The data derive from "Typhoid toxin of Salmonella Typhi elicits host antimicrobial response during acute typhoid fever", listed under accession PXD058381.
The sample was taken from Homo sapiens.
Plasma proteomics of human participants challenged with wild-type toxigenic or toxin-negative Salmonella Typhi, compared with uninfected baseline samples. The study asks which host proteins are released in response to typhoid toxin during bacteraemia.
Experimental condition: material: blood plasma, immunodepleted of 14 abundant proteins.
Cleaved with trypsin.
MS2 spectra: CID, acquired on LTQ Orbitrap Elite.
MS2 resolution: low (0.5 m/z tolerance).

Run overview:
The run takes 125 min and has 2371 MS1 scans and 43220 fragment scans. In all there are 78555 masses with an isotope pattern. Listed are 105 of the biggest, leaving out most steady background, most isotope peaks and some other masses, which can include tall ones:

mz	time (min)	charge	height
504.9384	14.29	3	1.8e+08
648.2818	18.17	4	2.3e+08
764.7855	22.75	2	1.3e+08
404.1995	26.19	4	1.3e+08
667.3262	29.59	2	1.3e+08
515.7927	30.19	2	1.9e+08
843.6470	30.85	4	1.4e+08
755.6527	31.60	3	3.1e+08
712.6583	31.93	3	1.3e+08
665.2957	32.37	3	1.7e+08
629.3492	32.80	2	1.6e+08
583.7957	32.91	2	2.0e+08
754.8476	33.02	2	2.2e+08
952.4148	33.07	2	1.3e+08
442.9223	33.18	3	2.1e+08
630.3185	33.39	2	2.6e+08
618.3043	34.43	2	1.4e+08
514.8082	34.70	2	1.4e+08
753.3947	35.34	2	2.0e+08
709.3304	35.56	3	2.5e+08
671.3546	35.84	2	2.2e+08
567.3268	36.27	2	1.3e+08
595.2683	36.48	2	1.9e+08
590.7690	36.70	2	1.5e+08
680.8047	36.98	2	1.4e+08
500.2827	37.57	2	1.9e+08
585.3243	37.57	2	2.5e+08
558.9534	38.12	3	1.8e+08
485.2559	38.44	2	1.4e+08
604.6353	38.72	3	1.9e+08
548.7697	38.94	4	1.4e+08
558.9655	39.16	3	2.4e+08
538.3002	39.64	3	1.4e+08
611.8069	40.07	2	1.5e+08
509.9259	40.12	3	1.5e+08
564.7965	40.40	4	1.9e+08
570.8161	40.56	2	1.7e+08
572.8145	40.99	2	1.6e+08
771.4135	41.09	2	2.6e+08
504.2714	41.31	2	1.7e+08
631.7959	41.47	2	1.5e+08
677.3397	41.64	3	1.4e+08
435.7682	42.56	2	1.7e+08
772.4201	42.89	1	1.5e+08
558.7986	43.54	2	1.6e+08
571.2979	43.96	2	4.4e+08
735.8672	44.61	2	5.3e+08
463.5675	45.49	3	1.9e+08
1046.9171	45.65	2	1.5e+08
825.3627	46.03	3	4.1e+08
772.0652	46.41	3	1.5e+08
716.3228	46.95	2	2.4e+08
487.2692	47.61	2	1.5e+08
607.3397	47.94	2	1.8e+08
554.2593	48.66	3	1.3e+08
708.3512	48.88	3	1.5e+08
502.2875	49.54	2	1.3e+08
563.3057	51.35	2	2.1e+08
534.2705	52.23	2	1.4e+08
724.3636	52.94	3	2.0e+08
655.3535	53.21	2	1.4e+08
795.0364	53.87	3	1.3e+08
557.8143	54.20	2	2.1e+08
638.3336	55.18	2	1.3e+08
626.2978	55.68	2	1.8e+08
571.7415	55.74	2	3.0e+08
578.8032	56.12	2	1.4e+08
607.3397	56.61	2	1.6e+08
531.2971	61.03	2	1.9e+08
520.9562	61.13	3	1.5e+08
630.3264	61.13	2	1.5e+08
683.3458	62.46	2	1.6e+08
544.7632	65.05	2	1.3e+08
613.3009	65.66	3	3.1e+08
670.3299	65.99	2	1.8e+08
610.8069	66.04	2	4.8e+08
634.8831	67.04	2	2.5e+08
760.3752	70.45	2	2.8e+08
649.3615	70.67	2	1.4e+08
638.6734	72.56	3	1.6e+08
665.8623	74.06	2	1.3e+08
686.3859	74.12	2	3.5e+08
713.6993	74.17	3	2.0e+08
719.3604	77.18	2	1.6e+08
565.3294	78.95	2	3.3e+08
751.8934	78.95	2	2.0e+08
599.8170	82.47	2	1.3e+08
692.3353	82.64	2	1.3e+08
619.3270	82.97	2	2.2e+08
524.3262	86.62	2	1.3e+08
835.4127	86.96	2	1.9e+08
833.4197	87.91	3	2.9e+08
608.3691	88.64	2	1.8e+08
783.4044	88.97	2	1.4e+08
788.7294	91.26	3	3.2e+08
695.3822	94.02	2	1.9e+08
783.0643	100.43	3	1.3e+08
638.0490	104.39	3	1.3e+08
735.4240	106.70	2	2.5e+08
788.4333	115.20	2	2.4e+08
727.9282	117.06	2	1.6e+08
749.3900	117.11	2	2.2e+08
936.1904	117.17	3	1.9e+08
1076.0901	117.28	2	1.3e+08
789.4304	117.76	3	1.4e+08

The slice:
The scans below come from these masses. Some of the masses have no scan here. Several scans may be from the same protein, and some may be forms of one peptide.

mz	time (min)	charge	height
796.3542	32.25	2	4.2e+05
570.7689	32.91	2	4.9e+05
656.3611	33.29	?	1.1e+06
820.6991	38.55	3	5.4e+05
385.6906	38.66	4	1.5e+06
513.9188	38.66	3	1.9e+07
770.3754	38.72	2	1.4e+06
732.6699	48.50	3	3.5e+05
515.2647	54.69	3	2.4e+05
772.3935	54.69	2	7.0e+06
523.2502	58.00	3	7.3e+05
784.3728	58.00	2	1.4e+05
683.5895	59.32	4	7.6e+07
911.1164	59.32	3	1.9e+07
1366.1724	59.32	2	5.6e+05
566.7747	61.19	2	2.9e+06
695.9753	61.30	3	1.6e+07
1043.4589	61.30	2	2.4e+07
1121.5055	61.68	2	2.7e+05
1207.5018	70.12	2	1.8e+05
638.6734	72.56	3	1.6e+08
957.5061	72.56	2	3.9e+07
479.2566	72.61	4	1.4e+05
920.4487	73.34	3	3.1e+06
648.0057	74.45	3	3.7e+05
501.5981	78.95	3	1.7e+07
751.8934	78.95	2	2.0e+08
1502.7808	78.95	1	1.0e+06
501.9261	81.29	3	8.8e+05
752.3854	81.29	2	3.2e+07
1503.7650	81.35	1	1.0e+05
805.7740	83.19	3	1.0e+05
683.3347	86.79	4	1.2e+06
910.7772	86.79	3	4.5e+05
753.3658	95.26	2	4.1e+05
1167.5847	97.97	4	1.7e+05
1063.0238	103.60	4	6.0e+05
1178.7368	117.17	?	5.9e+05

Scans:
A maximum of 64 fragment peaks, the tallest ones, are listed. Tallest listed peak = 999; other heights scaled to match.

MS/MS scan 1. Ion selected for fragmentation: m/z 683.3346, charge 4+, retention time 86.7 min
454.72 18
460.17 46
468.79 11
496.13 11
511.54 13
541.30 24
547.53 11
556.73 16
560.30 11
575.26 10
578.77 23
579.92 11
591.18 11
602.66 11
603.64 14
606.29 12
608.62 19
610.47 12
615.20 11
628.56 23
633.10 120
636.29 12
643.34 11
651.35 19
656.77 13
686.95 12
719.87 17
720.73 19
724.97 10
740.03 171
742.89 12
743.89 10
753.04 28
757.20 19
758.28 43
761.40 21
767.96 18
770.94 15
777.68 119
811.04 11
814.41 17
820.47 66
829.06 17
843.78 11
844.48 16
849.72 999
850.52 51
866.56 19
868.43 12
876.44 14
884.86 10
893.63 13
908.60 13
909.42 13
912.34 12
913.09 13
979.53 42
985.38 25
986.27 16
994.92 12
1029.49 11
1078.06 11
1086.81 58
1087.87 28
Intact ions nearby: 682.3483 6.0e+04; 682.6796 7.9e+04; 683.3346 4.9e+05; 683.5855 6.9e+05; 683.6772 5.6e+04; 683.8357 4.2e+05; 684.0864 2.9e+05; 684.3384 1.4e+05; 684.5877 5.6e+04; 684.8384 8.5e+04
Call: ALSEIGC(+57.02)HMNIFQHLAFSDVDVAR
Confidence: 0.99
Protein: Plasma kallikrein (KLKB1, P03952)
Assigned peaks:
* 849.72 = y22+++
* 740.03 = y19+++
* 777.68 = y20+++
* 1086.81 = b19++
* 460.17 = y4
* 979.53 = y9
* 753.04 = y13++
* 985.38 = b17++
* 541.30 = y5-H2O
* 761.40 = y7

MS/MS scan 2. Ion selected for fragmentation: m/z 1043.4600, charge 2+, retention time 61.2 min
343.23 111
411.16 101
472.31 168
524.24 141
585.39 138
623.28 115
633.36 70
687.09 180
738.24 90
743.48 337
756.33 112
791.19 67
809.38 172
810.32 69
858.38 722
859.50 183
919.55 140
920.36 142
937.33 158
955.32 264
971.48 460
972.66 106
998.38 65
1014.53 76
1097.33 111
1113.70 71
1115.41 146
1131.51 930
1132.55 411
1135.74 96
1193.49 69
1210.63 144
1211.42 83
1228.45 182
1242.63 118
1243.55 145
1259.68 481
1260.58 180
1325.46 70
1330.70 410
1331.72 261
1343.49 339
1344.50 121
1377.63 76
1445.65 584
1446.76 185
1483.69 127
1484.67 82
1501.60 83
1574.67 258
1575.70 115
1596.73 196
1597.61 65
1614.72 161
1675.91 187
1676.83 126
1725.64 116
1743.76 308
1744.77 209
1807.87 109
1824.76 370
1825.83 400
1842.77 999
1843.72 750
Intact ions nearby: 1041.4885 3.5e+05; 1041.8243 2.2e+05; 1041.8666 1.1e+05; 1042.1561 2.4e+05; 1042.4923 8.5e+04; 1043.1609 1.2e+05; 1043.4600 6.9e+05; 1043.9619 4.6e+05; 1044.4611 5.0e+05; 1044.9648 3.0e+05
Call: C(+57.02)SYTEDAQC(+57.02)IDGTIEVPK
Confidence: 0.98
Protein: Beta-2-glycoprotein 1 (APOH, P02749)
Assigned peaks:
* 1842.77 = b16
* 1131.51 = y10
* 1843.72 = b16 isotope
* 858.38 = y8
* 1445.65 = y13
* 1259.68 = y11
* 971.48 = y9
* 1132.55 = y10 isotope
* 1330.70 = y12
* 1825.83 = b16-H2O isotope
* 1824.76 = b16-H2O
* 1343.49 = b11
* 743.48 = y7
* 1743.76 = b15
* 955.32 = b8
* 1331.72 = y12 isotope
* 1574.67 = y14
* 1744.77 = b15 isotope
* 1596.73 = b14-H2O
* 1675.91 = y15
* 1446.76 = y13 isotope
* 859.50 = y8 isotope
* 1228.45 = b10
* 1260.58 = y11 isotope
* 809.38 = b7-H2O
* 472.31 = y4
* 1614.72 = b14
* 937.33 = b8-H2O
* 1115.41 = b9
* 920.36 = y16++
* 585.39 = y5
* 1483.69 = b13-H2O
* 1676.83 = y15 isotope
* 1344.50 = b11 isotope
* 1242.63 = y11-NH3
* 1725.64 = b15-H2O
* 1575.70 = y14 isotope
* 623.28 = b5-H2O
* 756.33 = b6
* 343.23 = y3
* 1097.33 = b9-H2O
* 972.66 = y9 isotope
* 411.16 = b3
* 738.24 = b6-H2O
* 1501.60 = b13
* 1484.67 = b13-H2O isotope
* 1113.70 = y10-H2O
* 1325.46 = b11-H2O
* 810.32 = b7-H2O isotope

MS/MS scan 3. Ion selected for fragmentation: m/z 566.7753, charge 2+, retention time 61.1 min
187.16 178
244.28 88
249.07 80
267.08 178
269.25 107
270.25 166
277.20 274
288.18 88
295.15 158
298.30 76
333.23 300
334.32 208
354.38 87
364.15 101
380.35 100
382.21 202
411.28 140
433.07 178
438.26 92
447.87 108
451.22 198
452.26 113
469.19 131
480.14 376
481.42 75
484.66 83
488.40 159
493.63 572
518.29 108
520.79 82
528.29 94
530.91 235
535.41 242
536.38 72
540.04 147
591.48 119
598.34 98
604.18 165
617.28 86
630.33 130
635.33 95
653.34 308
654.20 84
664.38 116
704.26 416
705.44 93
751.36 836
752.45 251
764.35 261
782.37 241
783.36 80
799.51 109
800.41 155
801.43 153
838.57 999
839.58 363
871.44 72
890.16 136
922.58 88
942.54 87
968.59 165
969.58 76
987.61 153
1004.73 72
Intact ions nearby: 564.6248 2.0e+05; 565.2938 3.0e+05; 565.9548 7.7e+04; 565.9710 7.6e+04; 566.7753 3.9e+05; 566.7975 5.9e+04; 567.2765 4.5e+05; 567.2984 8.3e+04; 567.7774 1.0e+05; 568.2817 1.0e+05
Call: (+27.99)-EHSSLAFWK
Confidence: 0.85
Protein: Beta-2-glycoprotein 1 (APOH, P02749)
Assigned peaks:
* 838.57 = y7
* 751.36 = y6
* 480.14 = y3
* 839.58 = y7 isotope
* 653.34 = b6
* 333.23 = y2
* 277.20 = b2-H2O
* 752.45 = y6 isotope
* 782.37 = b7-H2O
* 382.21 = b3
* 451.22 = b4-H2O
* 267.08 = a2
* 488.40 = y8++
* 295.15 = b2
* 800.41 = b7
* 469.19 = b4
* 664.38 = y5
* 364.15 = b3-H2O
* 635.33 = b6-H2O
* 654.20 = b6 isotope

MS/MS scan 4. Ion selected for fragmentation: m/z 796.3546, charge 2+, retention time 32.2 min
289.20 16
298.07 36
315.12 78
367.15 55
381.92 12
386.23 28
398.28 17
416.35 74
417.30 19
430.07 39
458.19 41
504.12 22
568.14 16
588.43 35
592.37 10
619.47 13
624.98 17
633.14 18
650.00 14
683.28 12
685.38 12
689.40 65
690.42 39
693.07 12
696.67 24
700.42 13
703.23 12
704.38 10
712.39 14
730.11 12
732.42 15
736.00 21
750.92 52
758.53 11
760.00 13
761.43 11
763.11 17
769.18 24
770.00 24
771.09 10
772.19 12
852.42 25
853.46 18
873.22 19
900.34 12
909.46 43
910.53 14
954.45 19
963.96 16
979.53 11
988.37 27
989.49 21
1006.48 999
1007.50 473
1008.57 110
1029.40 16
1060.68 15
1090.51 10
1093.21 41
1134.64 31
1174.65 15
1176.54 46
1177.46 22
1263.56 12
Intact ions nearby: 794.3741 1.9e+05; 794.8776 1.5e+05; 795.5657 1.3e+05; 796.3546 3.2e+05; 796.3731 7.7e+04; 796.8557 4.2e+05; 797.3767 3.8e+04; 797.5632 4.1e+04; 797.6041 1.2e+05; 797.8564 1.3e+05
Call: C(+39.99)GPC(+57.02)KPGYTGDQIR
Confidence: 0.70
Protein: Thrombospondin-4 (THBS4, P35443), if the peptide is right
Assigned peaks:
* 1006.48 = y9
* 1007.50 = y9 isotope
* 416.35 = y3
* 689.40 = y6
* 1176.54 = b11
* 909.46 = y8
* 458.19 = b4
* 430.07 = a4
* 298.07 = b3
* 588.43 = y5
* 1134.64 = y10
* 852.42 = y7
* 1177.46 = b11 isotope
* 417.30 = y3 isotope
* 910.53 = y8 isotope

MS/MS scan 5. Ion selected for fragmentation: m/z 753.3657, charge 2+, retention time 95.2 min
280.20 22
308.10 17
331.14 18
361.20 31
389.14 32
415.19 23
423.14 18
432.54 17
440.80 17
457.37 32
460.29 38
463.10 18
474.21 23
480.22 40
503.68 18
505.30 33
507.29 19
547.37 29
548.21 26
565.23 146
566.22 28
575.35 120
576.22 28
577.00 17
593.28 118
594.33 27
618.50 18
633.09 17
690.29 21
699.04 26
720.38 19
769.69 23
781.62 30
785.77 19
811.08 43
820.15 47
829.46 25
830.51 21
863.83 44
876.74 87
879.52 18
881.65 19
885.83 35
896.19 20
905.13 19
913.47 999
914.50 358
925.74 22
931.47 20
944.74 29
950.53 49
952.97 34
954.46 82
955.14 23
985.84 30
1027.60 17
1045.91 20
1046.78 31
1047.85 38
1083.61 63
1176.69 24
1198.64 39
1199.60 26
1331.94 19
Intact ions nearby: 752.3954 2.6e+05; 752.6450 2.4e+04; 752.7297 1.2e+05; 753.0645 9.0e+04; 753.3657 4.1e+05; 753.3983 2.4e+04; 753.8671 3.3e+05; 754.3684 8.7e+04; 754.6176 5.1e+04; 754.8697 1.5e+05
Call: C(+57.02)FDGLPLQDVWR
Confidence: 0.99
Protein: Plasma kallikrein (KLKB1, P03952)
Assigned peaks:
* 913.47 = y7
* 914.50 = y7 isotope
* 565.23 = a5
* 575.35 = y4
* 593.28 = b5
* 1083.61 = y9
* 480.22 = b4
* 1198.64 = y10
* 460.29 = y3
* 457.37 = y7++
* 361.20 = y2
* 594.33 = b5 isotope
* 1199.60 = y10 isotope
* 280.20 = a2
* 690.29 = b6
* 931.47 = b8
* 423.14 = b3
* 308.10 = b2

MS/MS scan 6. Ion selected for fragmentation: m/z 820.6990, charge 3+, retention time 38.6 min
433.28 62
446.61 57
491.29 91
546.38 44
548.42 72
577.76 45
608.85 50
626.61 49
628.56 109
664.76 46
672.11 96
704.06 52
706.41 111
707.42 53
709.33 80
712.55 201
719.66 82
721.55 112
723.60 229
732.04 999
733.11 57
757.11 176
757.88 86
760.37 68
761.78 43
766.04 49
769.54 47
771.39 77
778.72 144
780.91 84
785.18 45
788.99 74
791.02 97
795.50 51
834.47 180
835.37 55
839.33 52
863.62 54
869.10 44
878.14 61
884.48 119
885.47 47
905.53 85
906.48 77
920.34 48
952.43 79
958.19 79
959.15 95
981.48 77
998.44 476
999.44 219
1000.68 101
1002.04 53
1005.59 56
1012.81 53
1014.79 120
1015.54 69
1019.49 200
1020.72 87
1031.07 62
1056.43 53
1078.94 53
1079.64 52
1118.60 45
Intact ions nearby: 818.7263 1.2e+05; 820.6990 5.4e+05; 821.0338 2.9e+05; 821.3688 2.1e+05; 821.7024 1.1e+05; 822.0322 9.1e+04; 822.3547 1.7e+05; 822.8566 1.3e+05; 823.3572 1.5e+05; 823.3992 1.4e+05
Call: NC(+57.02)RNPELNPC(+57.02)SVNAQC(+57.02)IEER
Confidence: 0.99
Protein: Thrombospondin-4 (THBS4, P35443)
Assigned peaks:
* 732.04 = y12++
* 998.44 = b8
* 999.44 = b8 isotope
* 712.55 = b12-H2O++
* 1019.49 = y8
* 834.47 = y6
* 778.72 = b13++
* 1014.79 = b17++
* 884.48 = b7
* 721.55 = b12++
* 706.41 = y5
* 628.56 = b10++
* 672.11 = b11++
* 905.53 = y7
* 981.48 = b8-NH3
* 771.39 = b6
* 788.99 = y13++
* 1015.54 = y17++
* 433.28 = y3
* 878.14 = b15++
* 835.37 = y6 isotope
* 707.42 = y5 isotope
* 885.47 = b7 isotope
* 1118.60 = y9
* 546.38 = y4

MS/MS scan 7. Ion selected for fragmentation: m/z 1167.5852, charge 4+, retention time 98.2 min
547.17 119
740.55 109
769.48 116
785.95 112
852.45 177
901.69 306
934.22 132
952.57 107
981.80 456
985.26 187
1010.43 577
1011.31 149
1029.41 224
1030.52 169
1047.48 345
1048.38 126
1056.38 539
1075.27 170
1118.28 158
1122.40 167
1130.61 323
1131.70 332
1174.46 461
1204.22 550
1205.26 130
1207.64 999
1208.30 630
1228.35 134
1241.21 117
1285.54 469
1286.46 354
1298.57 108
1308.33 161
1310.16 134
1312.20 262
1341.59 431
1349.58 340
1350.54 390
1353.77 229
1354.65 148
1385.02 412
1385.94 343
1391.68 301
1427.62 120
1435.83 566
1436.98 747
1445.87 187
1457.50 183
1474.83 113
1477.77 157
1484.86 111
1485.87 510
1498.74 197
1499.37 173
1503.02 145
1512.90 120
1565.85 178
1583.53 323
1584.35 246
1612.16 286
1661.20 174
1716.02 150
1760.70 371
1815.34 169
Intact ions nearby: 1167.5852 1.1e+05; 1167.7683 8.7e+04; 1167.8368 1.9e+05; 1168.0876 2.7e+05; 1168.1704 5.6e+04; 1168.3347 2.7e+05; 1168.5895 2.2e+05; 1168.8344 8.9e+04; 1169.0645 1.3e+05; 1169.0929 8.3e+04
Call: LQAPLNYTEFQKPIC(+57.02)LPSKGDTSTIYTNC(+57.02)WVTGWGFSKEK with an M+2 precursor
Confidence: 0.50
Protein: Plasma kallikrein (KLKB1, P03952), if the peptide is right
Assigned peaks:
* 1512.90 = b13-H2O
* 1474.83 = b26-H2O++
* 1484.86 = y12

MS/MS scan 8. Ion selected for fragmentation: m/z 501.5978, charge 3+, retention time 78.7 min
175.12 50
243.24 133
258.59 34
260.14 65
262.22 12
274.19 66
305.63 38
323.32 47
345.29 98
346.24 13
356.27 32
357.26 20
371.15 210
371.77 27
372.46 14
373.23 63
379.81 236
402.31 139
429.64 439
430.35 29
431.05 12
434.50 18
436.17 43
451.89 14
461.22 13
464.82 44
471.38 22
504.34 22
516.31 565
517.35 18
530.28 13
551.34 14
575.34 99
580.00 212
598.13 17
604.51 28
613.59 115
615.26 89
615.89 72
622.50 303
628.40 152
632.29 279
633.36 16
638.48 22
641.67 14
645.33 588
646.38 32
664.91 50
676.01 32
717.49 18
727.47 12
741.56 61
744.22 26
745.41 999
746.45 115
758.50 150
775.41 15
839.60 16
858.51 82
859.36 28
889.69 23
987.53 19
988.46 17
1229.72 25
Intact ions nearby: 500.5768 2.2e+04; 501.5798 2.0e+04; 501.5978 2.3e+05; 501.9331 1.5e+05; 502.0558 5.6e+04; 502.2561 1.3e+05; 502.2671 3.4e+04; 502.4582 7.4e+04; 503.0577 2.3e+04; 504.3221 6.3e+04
Call: VC(+57.02)PFAGILENGAVR
Confidence: 0.99
Protein: Beta-2-glycoprotein 1 (APOH, P02749)
Assigned peaks:
* 745.41 = b7
* 645.33 = y6
* 516.31 = y5
* 429.64 = b8++
* 622.50 = y12++
* 632.29 = b6
* 379.81 = y7++
* 580.00 = b11++
* 371.15 = y7-NH3++ or y7-H2O++
* 628.40 = y6-NH3
* 758.50 = y7
* 402.31 = y4
* 613.59 = y12-H2O++
* 746.45 = b7 isotope
* 575.34 = b5
* 345.29 = y3
* 615.26 = b12++ or b6-NH3
* 858.51 = b8
* 274.19 = y2
* 260.14 = b2
* 373.23 = b7++
* 664.91 = b13++
* 175.12 = y1
* 323.32 = y6++
* 464.82 = y9++
* 436.17 = y8++
* 258.59 = y5++
* 646.38 = y6 isotope
* 859.36 = b8 isotope
* 1229.72 = b12
* 504.34 = b4
* 987.53 = b9
* 517.35 = y5 isotope
* 633.36 = b6 isotope

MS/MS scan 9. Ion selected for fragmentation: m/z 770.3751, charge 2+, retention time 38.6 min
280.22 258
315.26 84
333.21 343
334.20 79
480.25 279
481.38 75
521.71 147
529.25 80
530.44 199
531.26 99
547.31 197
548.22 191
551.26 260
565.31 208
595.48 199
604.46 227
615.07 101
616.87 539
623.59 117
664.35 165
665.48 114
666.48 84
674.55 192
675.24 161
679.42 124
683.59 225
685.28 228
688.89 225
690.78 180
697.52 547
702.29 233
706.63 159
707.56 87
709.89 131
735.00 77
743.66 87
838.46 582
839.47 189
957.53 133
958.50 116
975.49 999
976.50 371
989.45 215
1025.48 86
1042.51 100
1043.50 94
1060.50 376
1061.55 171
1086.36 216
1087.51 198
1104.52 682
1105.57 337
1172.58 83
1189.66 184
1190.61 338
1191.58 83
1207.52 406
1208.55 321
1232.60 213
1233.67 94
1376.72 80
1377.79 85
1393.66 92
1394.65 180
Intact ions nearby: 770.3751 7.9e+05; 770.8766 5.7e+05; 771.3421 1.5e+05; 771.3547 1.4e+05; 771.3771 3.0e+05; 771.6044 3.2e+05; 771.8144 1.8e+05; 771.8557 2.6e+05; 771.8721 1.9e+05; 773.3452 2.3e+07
Relative to scan 3, the neutral mass is about 407.20 Da heavier. Recurring here: that scan's y2, y3, y5 and y7. Shifted by that mass: scan 3's b2 to 702.29 (b5 here), b6 to 1060.50 (b9 here), b7 to 1207.52 (b10 here).
Call: C(+57.02)FKEHSSLAFWK
Confidence: 0.99
Protein: Beta-2-glycoprotein 1 (APOH, P02749)
Assigned peaks:
* 975.49 = y8
* 1104.52 = y9
* 838.46 = y7
* 697.52 = b11++
* 616.87 = y10++
* 1207.52 = b10
* 1060.50 = b9
* 976.50 = y8 isotope
* 333.21 = y2
* 1105.57 = y9 isotope
* 1208.55 = b10 isotope
* 480.25 = y3
* 551.26 = y4
* 280.22 = a2
* 702.29 = b5
* 685.28 = b5-NH3
* 604.46 = b10++
* 989.45 = b8
* 1232.60 = y10
* 565.31 = b4
* 547.31 = b4-H2O
* 839.47 = y7 isotope
* 1061.55 = b9 isotope
* 664.35 = y5
* 957.53 = y8-H2O
* 1042.51 = b9-H2O
* 1233.67 = y10 isotope
* 1393.66 = b11
* 1377.79 = b11-NH3 isotope
* 315.26 = y2-H2O
* 1376.72 = b11-NH3
* 481.38 = y3 isotope

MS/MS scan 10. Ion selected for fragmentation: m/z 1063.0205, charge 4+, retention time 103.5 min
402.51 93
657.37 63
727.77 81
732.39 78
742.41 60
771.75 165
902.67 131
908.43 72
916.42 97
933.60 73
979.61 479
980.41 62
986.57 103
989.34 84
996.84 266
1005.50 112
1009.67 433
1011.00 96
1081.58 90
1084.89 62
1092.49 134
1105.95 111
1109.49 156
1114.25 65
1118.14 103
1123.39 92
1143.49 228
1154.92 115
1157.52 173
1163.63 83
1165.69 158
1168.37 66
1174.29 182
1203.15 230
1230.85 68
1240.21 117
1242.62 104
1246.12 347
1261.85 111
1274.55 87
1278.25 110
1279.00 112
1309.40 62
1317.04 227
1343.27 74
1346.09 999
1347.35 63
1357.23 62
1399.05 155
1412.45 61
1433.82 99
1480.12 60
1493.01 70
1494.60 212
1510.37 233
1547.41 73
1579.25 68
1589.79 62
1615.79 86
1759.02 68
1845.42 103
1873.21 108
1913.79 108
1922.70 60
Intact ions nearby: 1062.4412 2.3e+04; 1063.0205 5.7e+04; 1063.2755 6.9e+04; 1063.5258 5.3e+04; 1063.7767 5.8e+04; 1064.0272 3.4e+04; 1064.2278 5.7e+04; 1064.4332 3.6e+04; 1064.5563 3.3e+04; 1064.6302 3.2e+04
Call: VLSNVESGFSLKPC(+57.02)ALSEIGC(+57.02)HMN(+0.98)IFQHLAFSDVDVAR
Confidence: 0.75
Alternatives: VLSNVESGFSLKPC(+57.02)ALSEIGC(+57.02)HMNIFQ(+0.98)HLAFSDVDVAR (confidence 0.15)
The site of the modification is ambiguous.
Protein: Plasma kallikrein (KLKB1, P03952)
Assigned peaks (best match):
* 979.61 = y9
* 1317.04 = b24++
* 1494.60 = y26++
* 1109.49 = y19++
* 1092.49 = y10
* 1261.85 = b12
* 1274.55 = y22++
* 933.60 = b9
* 908.43 = y8
* 1230.85 = y21++
* 1579.25 = b28++
* 657.37 = y6-NH3
* 1589.79 = b15
* 1357.23 = y24-H2O++

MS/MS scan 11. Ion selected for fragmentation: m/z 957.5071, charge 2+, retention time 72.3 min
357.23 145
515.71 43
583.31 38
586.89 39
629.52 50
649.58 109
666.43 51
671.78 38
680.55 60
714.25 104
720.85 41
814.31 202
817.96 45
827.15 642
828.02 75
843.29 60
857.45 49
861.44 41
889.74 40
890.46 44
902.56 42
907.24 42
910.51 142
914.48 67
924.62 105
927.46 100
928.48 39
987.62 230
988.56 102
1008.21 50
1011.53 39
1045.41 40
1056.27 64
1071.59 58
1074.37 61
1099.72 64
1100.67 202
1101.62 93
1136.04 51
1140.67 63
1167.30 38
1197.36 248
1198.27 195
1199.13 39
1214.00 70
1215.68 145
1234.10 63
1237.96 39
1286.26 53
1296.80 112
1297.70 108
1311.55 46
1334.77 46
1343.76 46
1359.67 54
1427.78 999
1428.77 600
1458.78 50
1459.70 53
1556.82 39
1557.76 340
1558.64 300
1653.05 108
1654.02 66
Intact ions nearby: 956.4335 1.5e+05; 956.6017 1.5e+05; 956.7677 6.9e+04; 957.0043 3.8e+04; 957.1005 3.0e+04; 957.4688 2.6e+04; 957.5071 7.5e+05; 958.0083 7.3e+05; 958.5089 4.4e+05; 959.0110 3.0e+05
Call: TC(+57.02)PKPDDLPFSTVVPLK
Confidence: 0.99
Protein: Beta-2-glycoprotein 1 (APOH, P02749)
Assigned peaks:
* 1427.78 = y13
* 827.15 = y15++
* 1428.77 = y13 isotope
* 1557.76 = b14
* 1558.64 = b14 isotope
* 987.62 = y9
* 814.31 = b7
* 1100.67 = y10
* 357.23 = y3
* 1215.68 = y11
* 910.51 = b8-NH3
* 1653.05 = y15
* 714.25 = y13++
* 988.56 = y9 isotope
* 927.46 = b8
* 1101.62 = y10 isotope
* 1654.02 = y15 isotope
* 1359.67 = b12
* 1459.70 = b13 isotope
* 1458.78 = b13
* 817.96 = y15-H2O++
* 890.46 = y8
* 928.48 = b8 isotope

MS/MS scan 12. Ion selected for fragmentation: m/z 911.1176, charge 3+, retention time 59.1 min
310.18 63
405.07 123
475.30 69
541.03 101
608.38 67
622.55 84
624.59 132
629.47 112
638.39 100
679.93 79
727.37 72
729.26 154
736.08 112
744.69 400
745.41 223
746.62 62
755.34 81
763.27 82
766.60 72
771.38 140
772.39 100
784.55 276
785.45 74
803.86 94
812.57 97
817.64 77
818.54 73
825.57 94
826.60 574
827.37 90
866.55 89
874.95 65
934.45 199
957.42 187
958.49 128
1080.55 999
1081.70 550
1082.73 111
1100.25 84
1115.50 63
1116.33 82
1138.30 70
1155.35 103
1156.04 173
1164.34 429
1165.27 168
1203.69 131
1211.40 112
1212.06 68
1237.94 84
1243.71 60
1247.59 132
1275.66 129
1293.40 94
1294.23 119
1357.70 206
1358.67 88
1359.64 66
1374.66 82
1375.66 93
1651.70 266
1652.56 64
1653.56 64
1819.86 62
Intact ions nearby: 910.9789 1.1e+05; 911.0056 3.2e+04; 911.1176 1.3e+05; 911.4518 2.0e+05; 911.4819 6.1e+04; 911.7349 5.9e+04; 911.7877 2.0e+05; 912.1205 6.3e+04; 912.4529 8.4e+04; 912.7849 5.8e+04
Call: C(+57.02)PFPSRPDNGFVNYPAKPTLYYK
Confidence: 0.99
Protein: Beta-2-glycoprotein 1 (APOH, P02749)
Assigned peaks:
* 1080.55 = y9
* 826.60 = b14++
* 1081.70 = y9 isotope
* 1164.34 = y20++
* 744.69 = b13++
* 784.55 = y6
* 1651.70 = b14
* 745.41 = b6
* 1357.70 = y11
* 957.42 = b8
* 729.26 = y12++
* 1275.66 = b11
* 958.49 = b8 isotope
* 405.07 = b3
* 629.47 = b11-H2O++
* 1211.40 = b21++
* 736.08 = b13-H2O++
* 541.03 = y9++
* 638.39 = b11++
* 1293.40 = b22++
* 1358.67 = y11 isotope
* 1237.94 = y21++
* 622.55 = y10++
* 1374.66 = b12
* 817.64 = b14-H2O++
* 785.45 = y6 isotope
* 727.37 = b6-H2O
* 766.60 = y6-H2O
* 874.95 = b15++
* 1652.56 = b14 isotope
* 1115.50 = y19++
* 310.18 = y2
* 1819.86 = b16
* 1243.71 = y10

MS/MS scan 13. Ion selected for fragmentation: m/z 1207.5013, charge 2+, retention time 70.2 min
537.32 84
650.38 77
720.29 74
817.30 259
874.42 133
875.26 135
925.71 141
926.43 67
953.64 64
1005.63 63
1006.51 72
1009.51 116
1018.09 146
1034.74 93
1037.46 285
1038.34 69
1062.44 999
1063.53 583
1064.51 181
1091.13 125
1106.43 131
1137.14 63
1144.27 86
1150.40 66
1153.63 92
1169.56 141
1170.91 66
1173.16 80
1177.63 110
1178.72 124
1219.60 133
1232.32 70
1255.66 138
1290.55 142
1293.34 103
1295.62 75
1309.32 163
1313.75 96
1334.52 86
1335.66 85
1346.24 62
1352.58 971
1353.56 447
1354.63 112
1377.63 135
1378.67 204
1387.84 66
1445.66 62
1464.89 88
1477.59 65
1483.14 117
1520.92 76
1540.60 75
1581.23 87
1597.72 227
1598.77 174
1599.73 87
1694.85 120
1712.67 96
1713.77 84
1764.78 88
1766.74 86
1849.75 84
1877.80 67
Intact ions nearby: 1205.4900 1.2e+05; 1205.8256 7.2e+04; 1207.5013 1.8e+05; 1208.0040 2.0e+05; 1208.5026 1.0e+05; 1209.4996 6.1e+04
Call: (+27.99)-ATFGC(+57.02)HDGYSLDGPEEIEC(+57.02)TK
Confidence: 0.80
Protein: Beta-2-glycoprotein 1 (APOH, P02749), if the peptide is right
Assigned peaks:
* 1062.44 = y9
* 1352.58 = b12
* 1063.53 = y9 isotope
* 1353.56 = b12 isotope
* 1037.46 = b9
* 817.30 = b7
* 1597.72 = y14
* 1598.77 = y14 isotope
* 1290.55 = y11
* 925.71 = y16++
* 1377.63 = y12
* 874.42 = b8
* 1106.43 = b10-H2O
* 1177.63 = y10
* 1712.67 = y15
* 1764.78 = b16
* 1334.52 = b12-H2O
* 1335.66 = b12-H2O isotope
* 1713.77 = y15 isotope
* 537.32 = y4
* 1849.75 = y16
* 650.38 = y5
* 1540.60 = y13
* 1038.34 = b9 isotope
* 1877.80 = b17

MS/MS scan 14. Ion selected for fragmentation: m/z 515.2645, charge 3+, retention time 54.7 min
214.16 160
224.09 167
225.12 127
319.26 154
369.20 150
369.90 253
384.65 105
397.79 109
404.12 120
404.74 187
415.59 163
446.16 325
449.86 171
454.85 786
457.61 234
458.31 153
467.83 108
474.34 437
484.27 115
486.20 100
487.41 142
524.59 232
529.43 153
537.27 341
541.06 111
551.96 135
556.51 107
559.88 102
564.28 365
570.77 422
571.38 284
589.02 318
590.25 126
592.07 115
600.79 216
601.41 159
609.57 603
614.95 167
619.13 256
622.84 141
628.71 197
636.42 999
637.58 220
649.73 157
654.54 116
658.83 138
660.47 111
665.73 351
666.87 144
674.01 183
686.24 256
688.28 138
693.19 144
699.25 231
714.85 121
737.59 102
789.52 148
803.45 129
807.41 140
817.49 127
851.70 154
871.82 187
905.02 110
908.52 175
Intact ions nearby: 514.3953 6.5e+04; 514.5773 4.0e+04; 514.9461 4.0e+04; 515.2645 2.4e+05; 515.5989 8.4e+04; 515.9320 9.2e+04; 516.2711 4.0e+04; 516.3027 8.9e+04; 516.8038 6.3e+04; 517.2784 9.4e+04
Call: VNIPLVTNEEC(+57.02)QK
Confidence: 0.99
Protein: Plasma kallikrein (KLKB1, P03952)
Assigned peaks:
* 636.42 = b6
* 454.85 = y7++
* 609.57 = y10++
* 564.28 = y4
* 665.73 = y11++
* 537.27 = b5
* 637.58 = b6 isotope
* 908.52 = y7
* 214.16 = b2
* 369.20 = b7++
* 693.19 = y5
* 807.41 = y6
* 404.12 = y6++
* 737.59 = b7

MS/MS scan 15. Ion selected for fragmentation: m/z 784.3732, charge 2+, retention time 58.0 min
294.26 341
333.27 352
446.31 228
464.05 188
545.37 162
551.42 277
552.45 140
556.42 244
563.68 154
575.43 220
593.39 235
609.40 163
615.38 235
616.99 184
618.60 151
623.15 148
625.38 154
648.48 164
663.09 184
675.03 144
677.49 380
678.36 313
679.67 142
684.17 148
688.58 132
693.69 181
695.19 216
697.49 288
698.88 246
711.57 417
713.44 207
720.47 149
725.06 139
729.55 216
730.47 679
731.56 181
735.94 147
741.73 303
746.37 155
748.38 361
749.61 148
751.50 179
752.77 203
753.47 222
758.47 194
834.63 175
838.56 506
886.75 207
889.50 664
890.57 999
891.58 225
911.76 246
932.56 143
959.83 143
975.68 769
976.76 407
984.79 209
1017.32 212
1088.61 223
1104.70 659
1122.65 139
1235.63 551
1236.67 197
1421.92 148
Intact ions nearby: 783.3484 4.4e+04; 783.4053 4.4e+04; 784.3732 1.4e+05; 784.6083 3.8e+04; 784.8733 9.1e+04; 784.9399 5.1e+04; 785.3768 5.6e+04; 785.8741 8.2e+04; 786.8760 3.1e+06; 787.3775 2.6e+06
Compared with scan 9, the neutral mass is about 28.00 Da heavier. Shared peaks include scan 9's y2, y4, y7, y8, y9 and y10++. Moved by the same mass, divided by the ion's charge: that scan's b4 to 593.39, b5 to 730.47, b9 to 1088.61, b10 to 1235.63, b11++ to 711.57.
Call: (+27.99)-C(+57.02)FKEHSSLAFWK
Confidence: 0.85
Protein: Beta-2-glycoprotein 1 (APOH, P02749)
Assigned peaks:
* 975.68 = y8
* 730.47 = b5
* 1104.70 = y9
* 1235.63 = b10
* 838.56 = y7
* 711.57 = b11++
* 976.76 = y8 isotope
* 333.27 = y2
* 551.42 = y4
* 593.39 = b4
* 446.31 = b3-H2O
* 1088.61 = b9
* 575.43 = b4-H2O
* 713.44 = b5-NH3
* 1236.67 = b10 isotope
* 616.99 = y10++
* 731.56 = b5 isotope
* 751.50 = y6

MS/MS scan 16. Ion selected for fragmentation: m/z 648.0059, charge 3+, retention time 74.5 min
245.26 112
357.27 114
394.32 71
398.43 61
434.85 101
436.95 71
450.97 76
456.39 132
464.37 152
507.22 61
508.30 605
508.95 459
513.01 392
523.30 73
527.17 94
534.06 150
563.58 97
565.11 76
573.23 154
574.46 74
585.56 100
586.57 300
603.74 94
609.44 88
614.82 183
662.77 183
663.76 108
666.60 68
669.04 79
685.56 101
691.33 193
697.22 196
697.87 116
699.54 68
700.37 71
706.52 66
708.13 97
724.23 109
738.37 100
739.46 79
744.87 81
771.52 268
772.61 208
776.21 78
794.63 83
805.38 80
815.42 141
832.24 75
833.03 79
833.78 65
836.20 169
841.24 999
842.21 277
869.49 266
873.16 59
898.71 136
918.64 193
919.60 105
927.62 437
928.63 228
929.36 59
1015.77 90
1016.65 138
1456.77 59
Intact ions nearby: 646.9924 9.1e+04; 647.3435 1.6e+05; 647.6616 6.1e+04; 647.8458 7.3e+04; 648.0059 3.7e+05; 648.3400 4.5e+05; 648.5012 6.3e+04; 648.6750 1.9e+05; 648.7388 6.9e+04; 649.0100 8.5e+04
Call: TC(+57.02)PKPDDLPFS(+27.99)TVVPLK
Confidence: 0.50
Alternatives: TC(+57.02)PKPDDLPFST(+27.99)VVPLK (confidence 0.40)
The site of the modification is ambiguous.
Protein: Beta-2-glycoprotein 1 (APOH, P02749)
Assigned peaks (best match):
* 841.24 = y15++
* 508.30 = y9++
* 927.62 = b8
* 513.01 = b9++
* 586.57 = b10++
* 771.52 = y7
* 928.63 = b8 isotope
* 918.64 = y8
* 464.37 = b8++
* 898.71 = b16++
* 456.39 = y4
* 357.27 = y3
* 919.60 = y8 isotope
* 685.56 = b12-H2O++
* 1015.77 = y9
* 450.97 = y8-H2O++
* 565.11 = y10++
* 832.24 = y15-H2O++
* 699.54 = b6

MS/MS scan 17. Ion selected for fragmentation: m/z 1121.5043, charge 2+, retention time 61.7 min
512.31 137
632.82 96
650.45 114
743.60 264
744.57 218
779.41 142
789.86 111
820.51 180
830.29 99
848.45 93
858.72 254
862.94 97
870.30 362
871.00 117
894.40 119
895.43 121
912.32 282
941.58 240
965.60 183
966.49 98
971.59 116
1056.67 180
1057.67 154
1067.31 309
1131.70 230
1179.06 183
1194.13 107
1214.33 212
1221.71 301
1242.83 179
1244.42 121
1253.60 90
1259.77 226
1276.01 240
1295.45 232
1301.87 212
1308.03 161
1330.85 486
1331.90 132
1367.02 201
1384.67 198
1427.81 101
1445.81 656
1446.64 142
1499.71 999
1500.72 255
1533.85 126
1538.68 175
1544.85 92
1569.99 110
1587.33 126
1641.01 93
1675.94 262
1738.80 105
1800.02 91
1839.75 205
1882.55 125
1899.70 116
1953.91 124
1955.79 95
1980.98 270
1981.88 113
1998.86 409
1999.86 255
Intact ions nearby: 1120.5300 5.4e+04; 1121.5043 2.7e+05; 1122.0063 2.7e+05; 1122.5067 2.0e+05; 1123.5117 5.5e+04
Call: (+27.99)-KC(+57.02)SYTEDAQC(+57.02)IDGTIEVPK
Confidence: 0.45
Alternatives: KC(+57.02)S(+27.99)YTEDAQC(+57.02)IDGTIEVPK (confidence 0.35)
The site of the modification is ambiguous.
Protein: Beta-2-glycoprotein 1 (APOH, P02749), if the peptide is right
Assigned peaks (best match):
* 1499.71 = b12
* 1445.81 = y13
* 1330.85 = y12
* 1998.86 = b17
* 912.32 = b7
* 1980.98 = b17-H2O
* 743.60 = y7
* 1675.94 = y15
* 1500.72 = b12 isotope
* 1999.86 = b17 isotope
* 858.72 = y8
* 1131.70 = y10
* 1259.77 = y11
* 1384.67 = b11
* 965.60 = b8-H2O
* 1538.68 = b13-H2O
* 779.41 = b6-H2O
* 1446.64 = y13 isotope
* 1331.90 = y12 isotope
* 895.43 = b7-NH3
* 894.40 = b7-H2O
* 971.59 = y9
* 650.45 = b5-H2O
* 1981.88 = b17-H2O isotope
* 1427.81 = y13-H2O
* 1253.60 = b10-H2O

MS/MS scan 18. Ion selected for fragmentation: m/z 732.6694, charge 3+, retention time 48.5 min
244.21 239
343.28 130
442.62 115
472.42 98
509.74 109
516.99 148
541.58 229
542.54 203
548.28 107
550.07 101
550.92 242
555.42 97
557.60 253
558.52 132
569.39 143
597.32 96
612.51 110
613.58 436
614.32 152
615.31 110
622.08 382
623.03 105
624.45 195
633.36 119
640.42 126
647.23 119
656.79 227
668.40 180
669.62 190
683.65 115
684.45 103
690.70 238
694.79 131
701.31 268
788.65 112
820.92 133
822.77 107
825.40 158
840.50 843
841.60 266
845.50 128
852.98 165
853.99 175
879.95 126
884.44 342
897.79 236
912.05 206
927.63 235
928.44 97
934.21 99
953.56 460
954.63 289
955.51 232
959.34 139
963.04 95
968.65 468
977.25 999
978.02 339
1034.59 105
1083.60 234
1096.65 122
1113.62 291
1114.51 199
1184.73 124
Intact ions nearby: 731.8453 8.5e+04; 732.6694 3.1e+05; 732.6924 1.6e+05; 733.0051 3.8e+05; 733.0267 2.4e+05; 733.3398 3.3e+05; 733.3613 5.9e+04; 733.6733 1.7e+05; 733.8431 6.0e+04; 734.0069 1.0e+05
Call: KC(+57.02)SYTEDAQC(+57.02)IDGT(-18.01)IEVPK
Confidence: 0.50
Alternatives: KC(+57.02)SYTEDAQC(+57.02)ID(-18.01)GTIEVPK (confidence 0.30); KC(+57.02)SYTEDAQC(+57.02)IDGTIE(-18.01)VPK (confidence 0.10)
The site of the modification is ambiguous.
Protein: Beta-2-glycoprotein 1 (APOH, P02749)
Assigned peaks (best match):
* 977.25 = b17++
* 840.50 = y8
* 953.56 = y9
* 613.58 = b10-H2O++
* 884.44 = b7
* 1113.62 = y10
* 841.60 = y8 isotope
* 557.60 = y10++
* 244.21 = y2
* 927.63 = b16++
* 1083.60 = b9
* 656.79 = y12++
* 1114.51 = y10 isotope
* 668.40 = y6
* 853.99 = b15-H2O++
* 343.28 = y3
* 640.42 = b5
* 1034.59 = y18++
* 472.42 = y4

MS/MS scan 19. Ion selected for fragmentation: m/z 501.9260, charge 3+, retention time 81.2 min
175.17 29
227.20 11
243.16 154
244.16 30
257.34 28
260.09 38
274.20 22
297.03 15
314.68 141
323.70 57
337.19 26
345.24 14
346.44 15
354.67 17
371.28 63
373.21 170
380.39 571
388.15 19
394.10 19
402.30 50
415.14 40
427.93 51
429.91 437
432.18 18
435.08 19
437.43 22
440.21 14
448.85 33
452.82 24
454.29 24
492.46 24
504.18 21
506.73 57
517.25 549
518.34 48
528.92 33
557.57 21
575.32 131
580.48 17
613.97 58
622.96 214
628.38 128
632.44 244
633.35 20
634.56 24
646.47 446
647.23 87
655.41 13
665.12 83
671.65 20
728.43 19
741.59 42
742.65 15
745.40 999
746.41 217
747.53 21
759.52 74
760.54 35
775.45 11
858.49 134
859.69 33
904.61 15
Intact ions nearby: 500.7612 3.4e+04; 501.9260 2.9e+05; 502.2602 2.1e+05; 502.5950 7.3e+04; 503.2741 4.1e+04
Compared with scan 8, the neutral mass is about 0.98 Da heavier. Recurring here: scan 8's b7++, b8, b8++, y1, y2, y4, y6++ and y12++.
Call: VC(+57.02)PFAGILEN(+0.98)GAVR
Confidence: 0.90
Protein: Beta-2-glycoprotein 1 (APOH, P02749)
Assigned peaks:
* 745.40 = b7
* 380.39 = y7++
* 517.25 = y5
* 646.47 = y6
* 429.91 = b8++
* 632.44 = b6
* 746.41 = b7 isotope
* 622.96 = y12++
* 373.21 = b7++
* 243.16 = b2-NH3
* 858.49 = b8
* 575.32 = b5
* 628.38 = y6-H2O
* 759.52 = y7
* 371.28 = y7-H2O++
* 323.70 = y6++
* 402.30 = y4
* 518.34 = y5 isotope
* 260.09 = b2
* 760.54 = y7 isotope
* 175.17 = y1
* 274.20 = y2
* 504.18 = b4
* 633.35 = b6 isotope

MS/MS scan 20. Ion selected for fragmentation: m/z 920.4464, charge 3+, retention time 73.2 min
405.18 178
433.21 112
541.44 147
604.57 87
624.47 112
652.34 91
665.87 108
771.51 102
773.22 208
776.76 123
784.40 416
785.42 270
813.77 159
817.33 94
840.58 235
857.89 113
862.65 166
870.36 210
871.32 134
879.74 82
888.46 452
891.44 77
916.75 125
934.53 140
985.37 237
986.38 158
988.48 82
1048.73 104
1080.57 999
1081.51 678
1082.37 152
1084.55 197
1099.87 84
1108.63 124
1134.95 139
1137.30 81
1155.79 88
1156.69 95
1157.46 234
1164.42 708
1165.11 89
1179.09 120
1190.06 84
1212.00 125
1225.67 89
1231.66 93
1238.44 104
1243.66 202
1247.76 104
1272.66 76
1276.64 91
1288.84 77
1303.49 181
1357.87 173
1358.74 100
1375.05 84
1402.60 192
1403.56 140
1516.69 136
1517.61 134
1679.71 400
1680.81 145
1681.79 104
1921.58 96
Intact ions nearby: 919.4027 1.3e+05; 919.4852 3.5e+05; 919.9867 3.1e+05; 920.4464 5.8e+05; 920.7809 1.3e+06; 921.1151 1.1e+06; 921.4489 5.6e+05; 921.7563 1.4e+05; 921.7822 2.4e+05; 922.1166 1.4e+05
Compared with scan 12, the neutral mass is about 27.99 Da heavier. The peaks in common include that scan's y6, y9, y10 and y20++. Shifted by that mass, divided by the ion's charge: scan 12's b3 to 433.21, b6 to 773.22, b8 to 985.37, b11 to 1303.49, b11++ to 652.34.
Call: (+27.99)-C(+57.02)PFPSRPDNGFVNYPAKPTLYYK
Confidence: 0.85
Protein: Beta-2-glycoprotein 1 (APOH, P02749)
Assigned peaks:
* 1080.57 = y9
* 1164.42 = y20++
* 1081.51 = y9 isotope
* 784.40 = y6
* 1679.71 = b14
* 785.42 = y6 isotope
* 985.37 = b8
* 840.58 = b14++
* 870.36 = b7
* 773.22 = b6
* 1243.66 = y10
* 1402.60 = b12
* 1303.49 = b11
* 405.18 = a3
* 986.38 = b8 isotope
* 1680.81 = b14 isotope
* 1403.56 = b12 isotope
* 1516.69 = b13
* 871.32 = b7 isotope
* 1517.61 = b13 isotope
* 857.89 = y22+++
* 433.21 = b3
* 652.34 = b11++
* 1225.67 = b21++ or y10-H2O
* 988.48 = b17++

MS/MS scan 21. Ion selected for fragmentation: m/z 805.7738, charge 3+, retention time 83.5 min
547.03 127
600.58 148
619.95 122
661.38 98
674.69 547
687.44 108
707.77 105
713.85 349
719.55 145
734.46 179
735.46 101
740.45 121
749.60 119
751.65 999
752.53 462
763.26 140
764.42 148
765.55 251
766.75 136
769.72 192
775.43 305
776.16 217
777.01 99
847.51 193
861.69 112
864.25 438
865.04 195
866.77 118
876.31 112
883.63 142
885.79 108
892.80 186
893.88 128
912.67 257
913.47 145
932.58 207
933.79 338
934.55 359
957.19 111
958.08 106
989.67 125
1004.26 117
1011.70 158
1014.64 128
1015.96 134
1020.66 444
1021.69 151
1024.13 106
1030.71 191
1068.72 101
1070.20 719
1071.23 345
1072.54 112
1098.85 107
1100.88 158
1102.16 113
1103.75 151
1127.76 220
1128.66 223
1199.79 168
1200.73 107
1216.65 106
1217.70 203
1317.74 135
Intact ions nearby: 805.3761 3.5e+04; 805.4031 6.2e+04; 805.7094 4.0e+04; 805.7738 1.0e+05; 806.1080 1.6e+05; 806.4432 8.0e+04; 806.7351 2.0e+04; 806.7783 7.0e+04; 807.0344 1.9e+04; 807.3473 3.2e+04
Call: KFIC(+57.02)PLTGLWPINTLKC(+57.02)TPR
Confidence: 0.95
Protein: Beta-2-glycoprotein 1 (APOH, P02749)
Assigned peaks:
* 713.85 = b12++
* 1030.71 = b9
* 1199.79 = y10
* 989.67 = y8
* 1072.54 = b18++
* 885.79 = y15++
* 1200.73 = y10 isotope
* 1216.65 = b10
* 661.38 = y5

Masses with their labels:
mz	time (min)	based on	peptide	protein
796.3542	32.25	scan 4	C(+39.99)GPC(+57.02)KPGYTGDQIR (uncertain)	THBS4, if the peptide is right
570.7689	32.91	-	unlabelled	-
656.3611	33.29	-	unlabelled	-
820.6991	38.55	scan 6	NC(+57.02)RNPELNPC(+57.02)SVNAQC(+57.02)IEER	THBS4
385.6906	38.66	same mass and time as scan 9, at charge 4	C(+57.02)FKEHSSLAFWK	APOH
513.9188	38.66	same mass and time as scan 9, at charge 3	C(+57.02)FKEHSSLAFWK	APOH
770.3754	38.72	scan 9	C(+57.02)FKEHSSLAFWK	APOH
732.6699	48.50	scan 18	KC(+57.02)SYTEDAQC(+57.02)IDGT(-18.01)IEVPK (site uncertain)	APOH
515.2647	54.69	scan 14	VNIPLVTNEEC(+57.02)QK	KLKB1
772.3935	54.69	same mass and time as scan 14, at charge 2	VNIPLVTNEEC(+57.02)QK	KLKB1
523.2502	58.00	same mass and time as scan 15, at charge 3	(+27.99)-C(+57.02)FKEHSSLAFWK	APOH
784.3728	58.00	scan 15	(+27.99)-C(+57.02)FKEHSSLAFWK	APOH
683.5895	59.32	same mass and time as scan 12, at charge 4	C(+57.02)PFPSRPDNGFVNYPAKPTLYYK	APOH
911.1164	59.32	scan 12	C(+57.02)PFPSRPDNGFVNYPAKPTLYYK	APOH
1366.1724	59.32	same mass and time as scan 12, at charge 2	C(+57.02)PFPSRPDNGFVNYPAKPTLYYK	APOH
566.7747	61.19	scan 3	(+27.99)-EHSSLAFWK	APOH
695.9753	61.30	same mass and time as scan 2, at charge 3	C(+57.02)SYTEDAQC(+57.02)IDGTIEVPK	APOH
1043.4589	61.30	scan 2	C(+57.02)SYTEDAQC(+57.02)IDGTIEVPK	APOH
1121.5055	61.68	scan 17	(+27.99)-KC(+57.02)SYTEDAQC(+57.02)IDGTIEVPK (only a guess)	APOH, if the peptide is right
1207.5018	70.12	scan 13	(+27.99)-ATFGC(+57.02)HDGYSLDGPEEIEC(+57.02)TK (uncertain)	APOH, if the peptide is right
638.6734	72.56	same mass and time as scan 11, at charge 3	TC(+57.02)PKPDDLPFSTVVPLK	APOH
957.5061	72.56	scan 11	TC(+57.02)PKPDDLPFSTVVPLK	APOH
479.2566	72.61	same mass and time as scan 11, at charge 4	TC(+57.02)PKPDDLPFSTVVPLK	APOH
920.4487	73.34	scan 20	(+27.99)-C(+57.02)PFPSRPDNGFVNYPAKPTLYYK	APOH
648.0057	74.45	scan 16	TC(+57.02)PKPDDLPFS(+27.99)TVVPLK (site uncertain)	APOH
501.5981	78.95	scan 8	VC(+57.02)PFAGILENGAVR	APOH
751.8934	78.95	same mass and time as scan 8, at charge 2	VC(+57.02)PFAGILENGAVR	APOH
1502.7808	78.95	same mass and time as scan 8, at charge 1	VC(+57.02)PFAGILENGAVR	APOH
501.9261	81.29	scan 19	VC(+57.02)PFAGILEN(+0.98)GAVR	APOH
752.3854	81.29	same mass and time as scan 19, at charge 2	VC(+57.02)PFAGILEN(+0.98)GAVR	APOH
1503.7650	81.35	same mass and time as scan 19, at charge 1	VC(+57.02)PFAGILEN(+0.98)GAVR	APOH
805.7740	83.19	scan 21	KFIC(+57.02)PLTGLWPINTLKC(+57.02)TPR	APOH
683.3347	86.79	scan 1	ALSEIGC(+57.02)HMNIFQHLAFSDVDVAR	KLKB1
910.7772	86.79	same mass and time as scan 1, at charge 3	ALSEIGC(+57.02)HMNIFQHLAFSDVDVAR	KLKB1
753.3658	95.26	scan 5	C(+57.02)FDGLPLQDVWR	KLKB1
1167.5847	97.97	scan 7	LQAPLNYTEFQKPIC(+57.02)LPSKGDTSTIYTNC(+57.02)WVTGWGFSKEK with an M+2 precursor (uncertain)	KLKB1, if the peptide is right
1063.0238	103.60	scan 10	VLSNVESGFSLKPC(+57.02)ALSEIGC(+57.02)HMN(+0.98)IFQHLAFSDVDVAR (site uncertain)	KLKB1
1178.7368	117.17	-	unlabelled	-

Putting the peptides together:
- Scans 1, 5, 10 and 14: 4 peptides of Plasma kallikrein (KLKB1, P03952). These scans cover residues 181-218, 435-446 and 538-550 of its 638 residues. Scan 7 may belong here too.
- Scans 2, 3, 8, 9, 11, 12, 15, 16, 18, 19, 20 and 21: 8 peptides of Beta-2-glycoprotein 1 (APOH, P02749). These scans cover residues 22-38, 63-96, 205-227 and 306-336 of its 345 residues. Scans 13 and 17 may belong here too.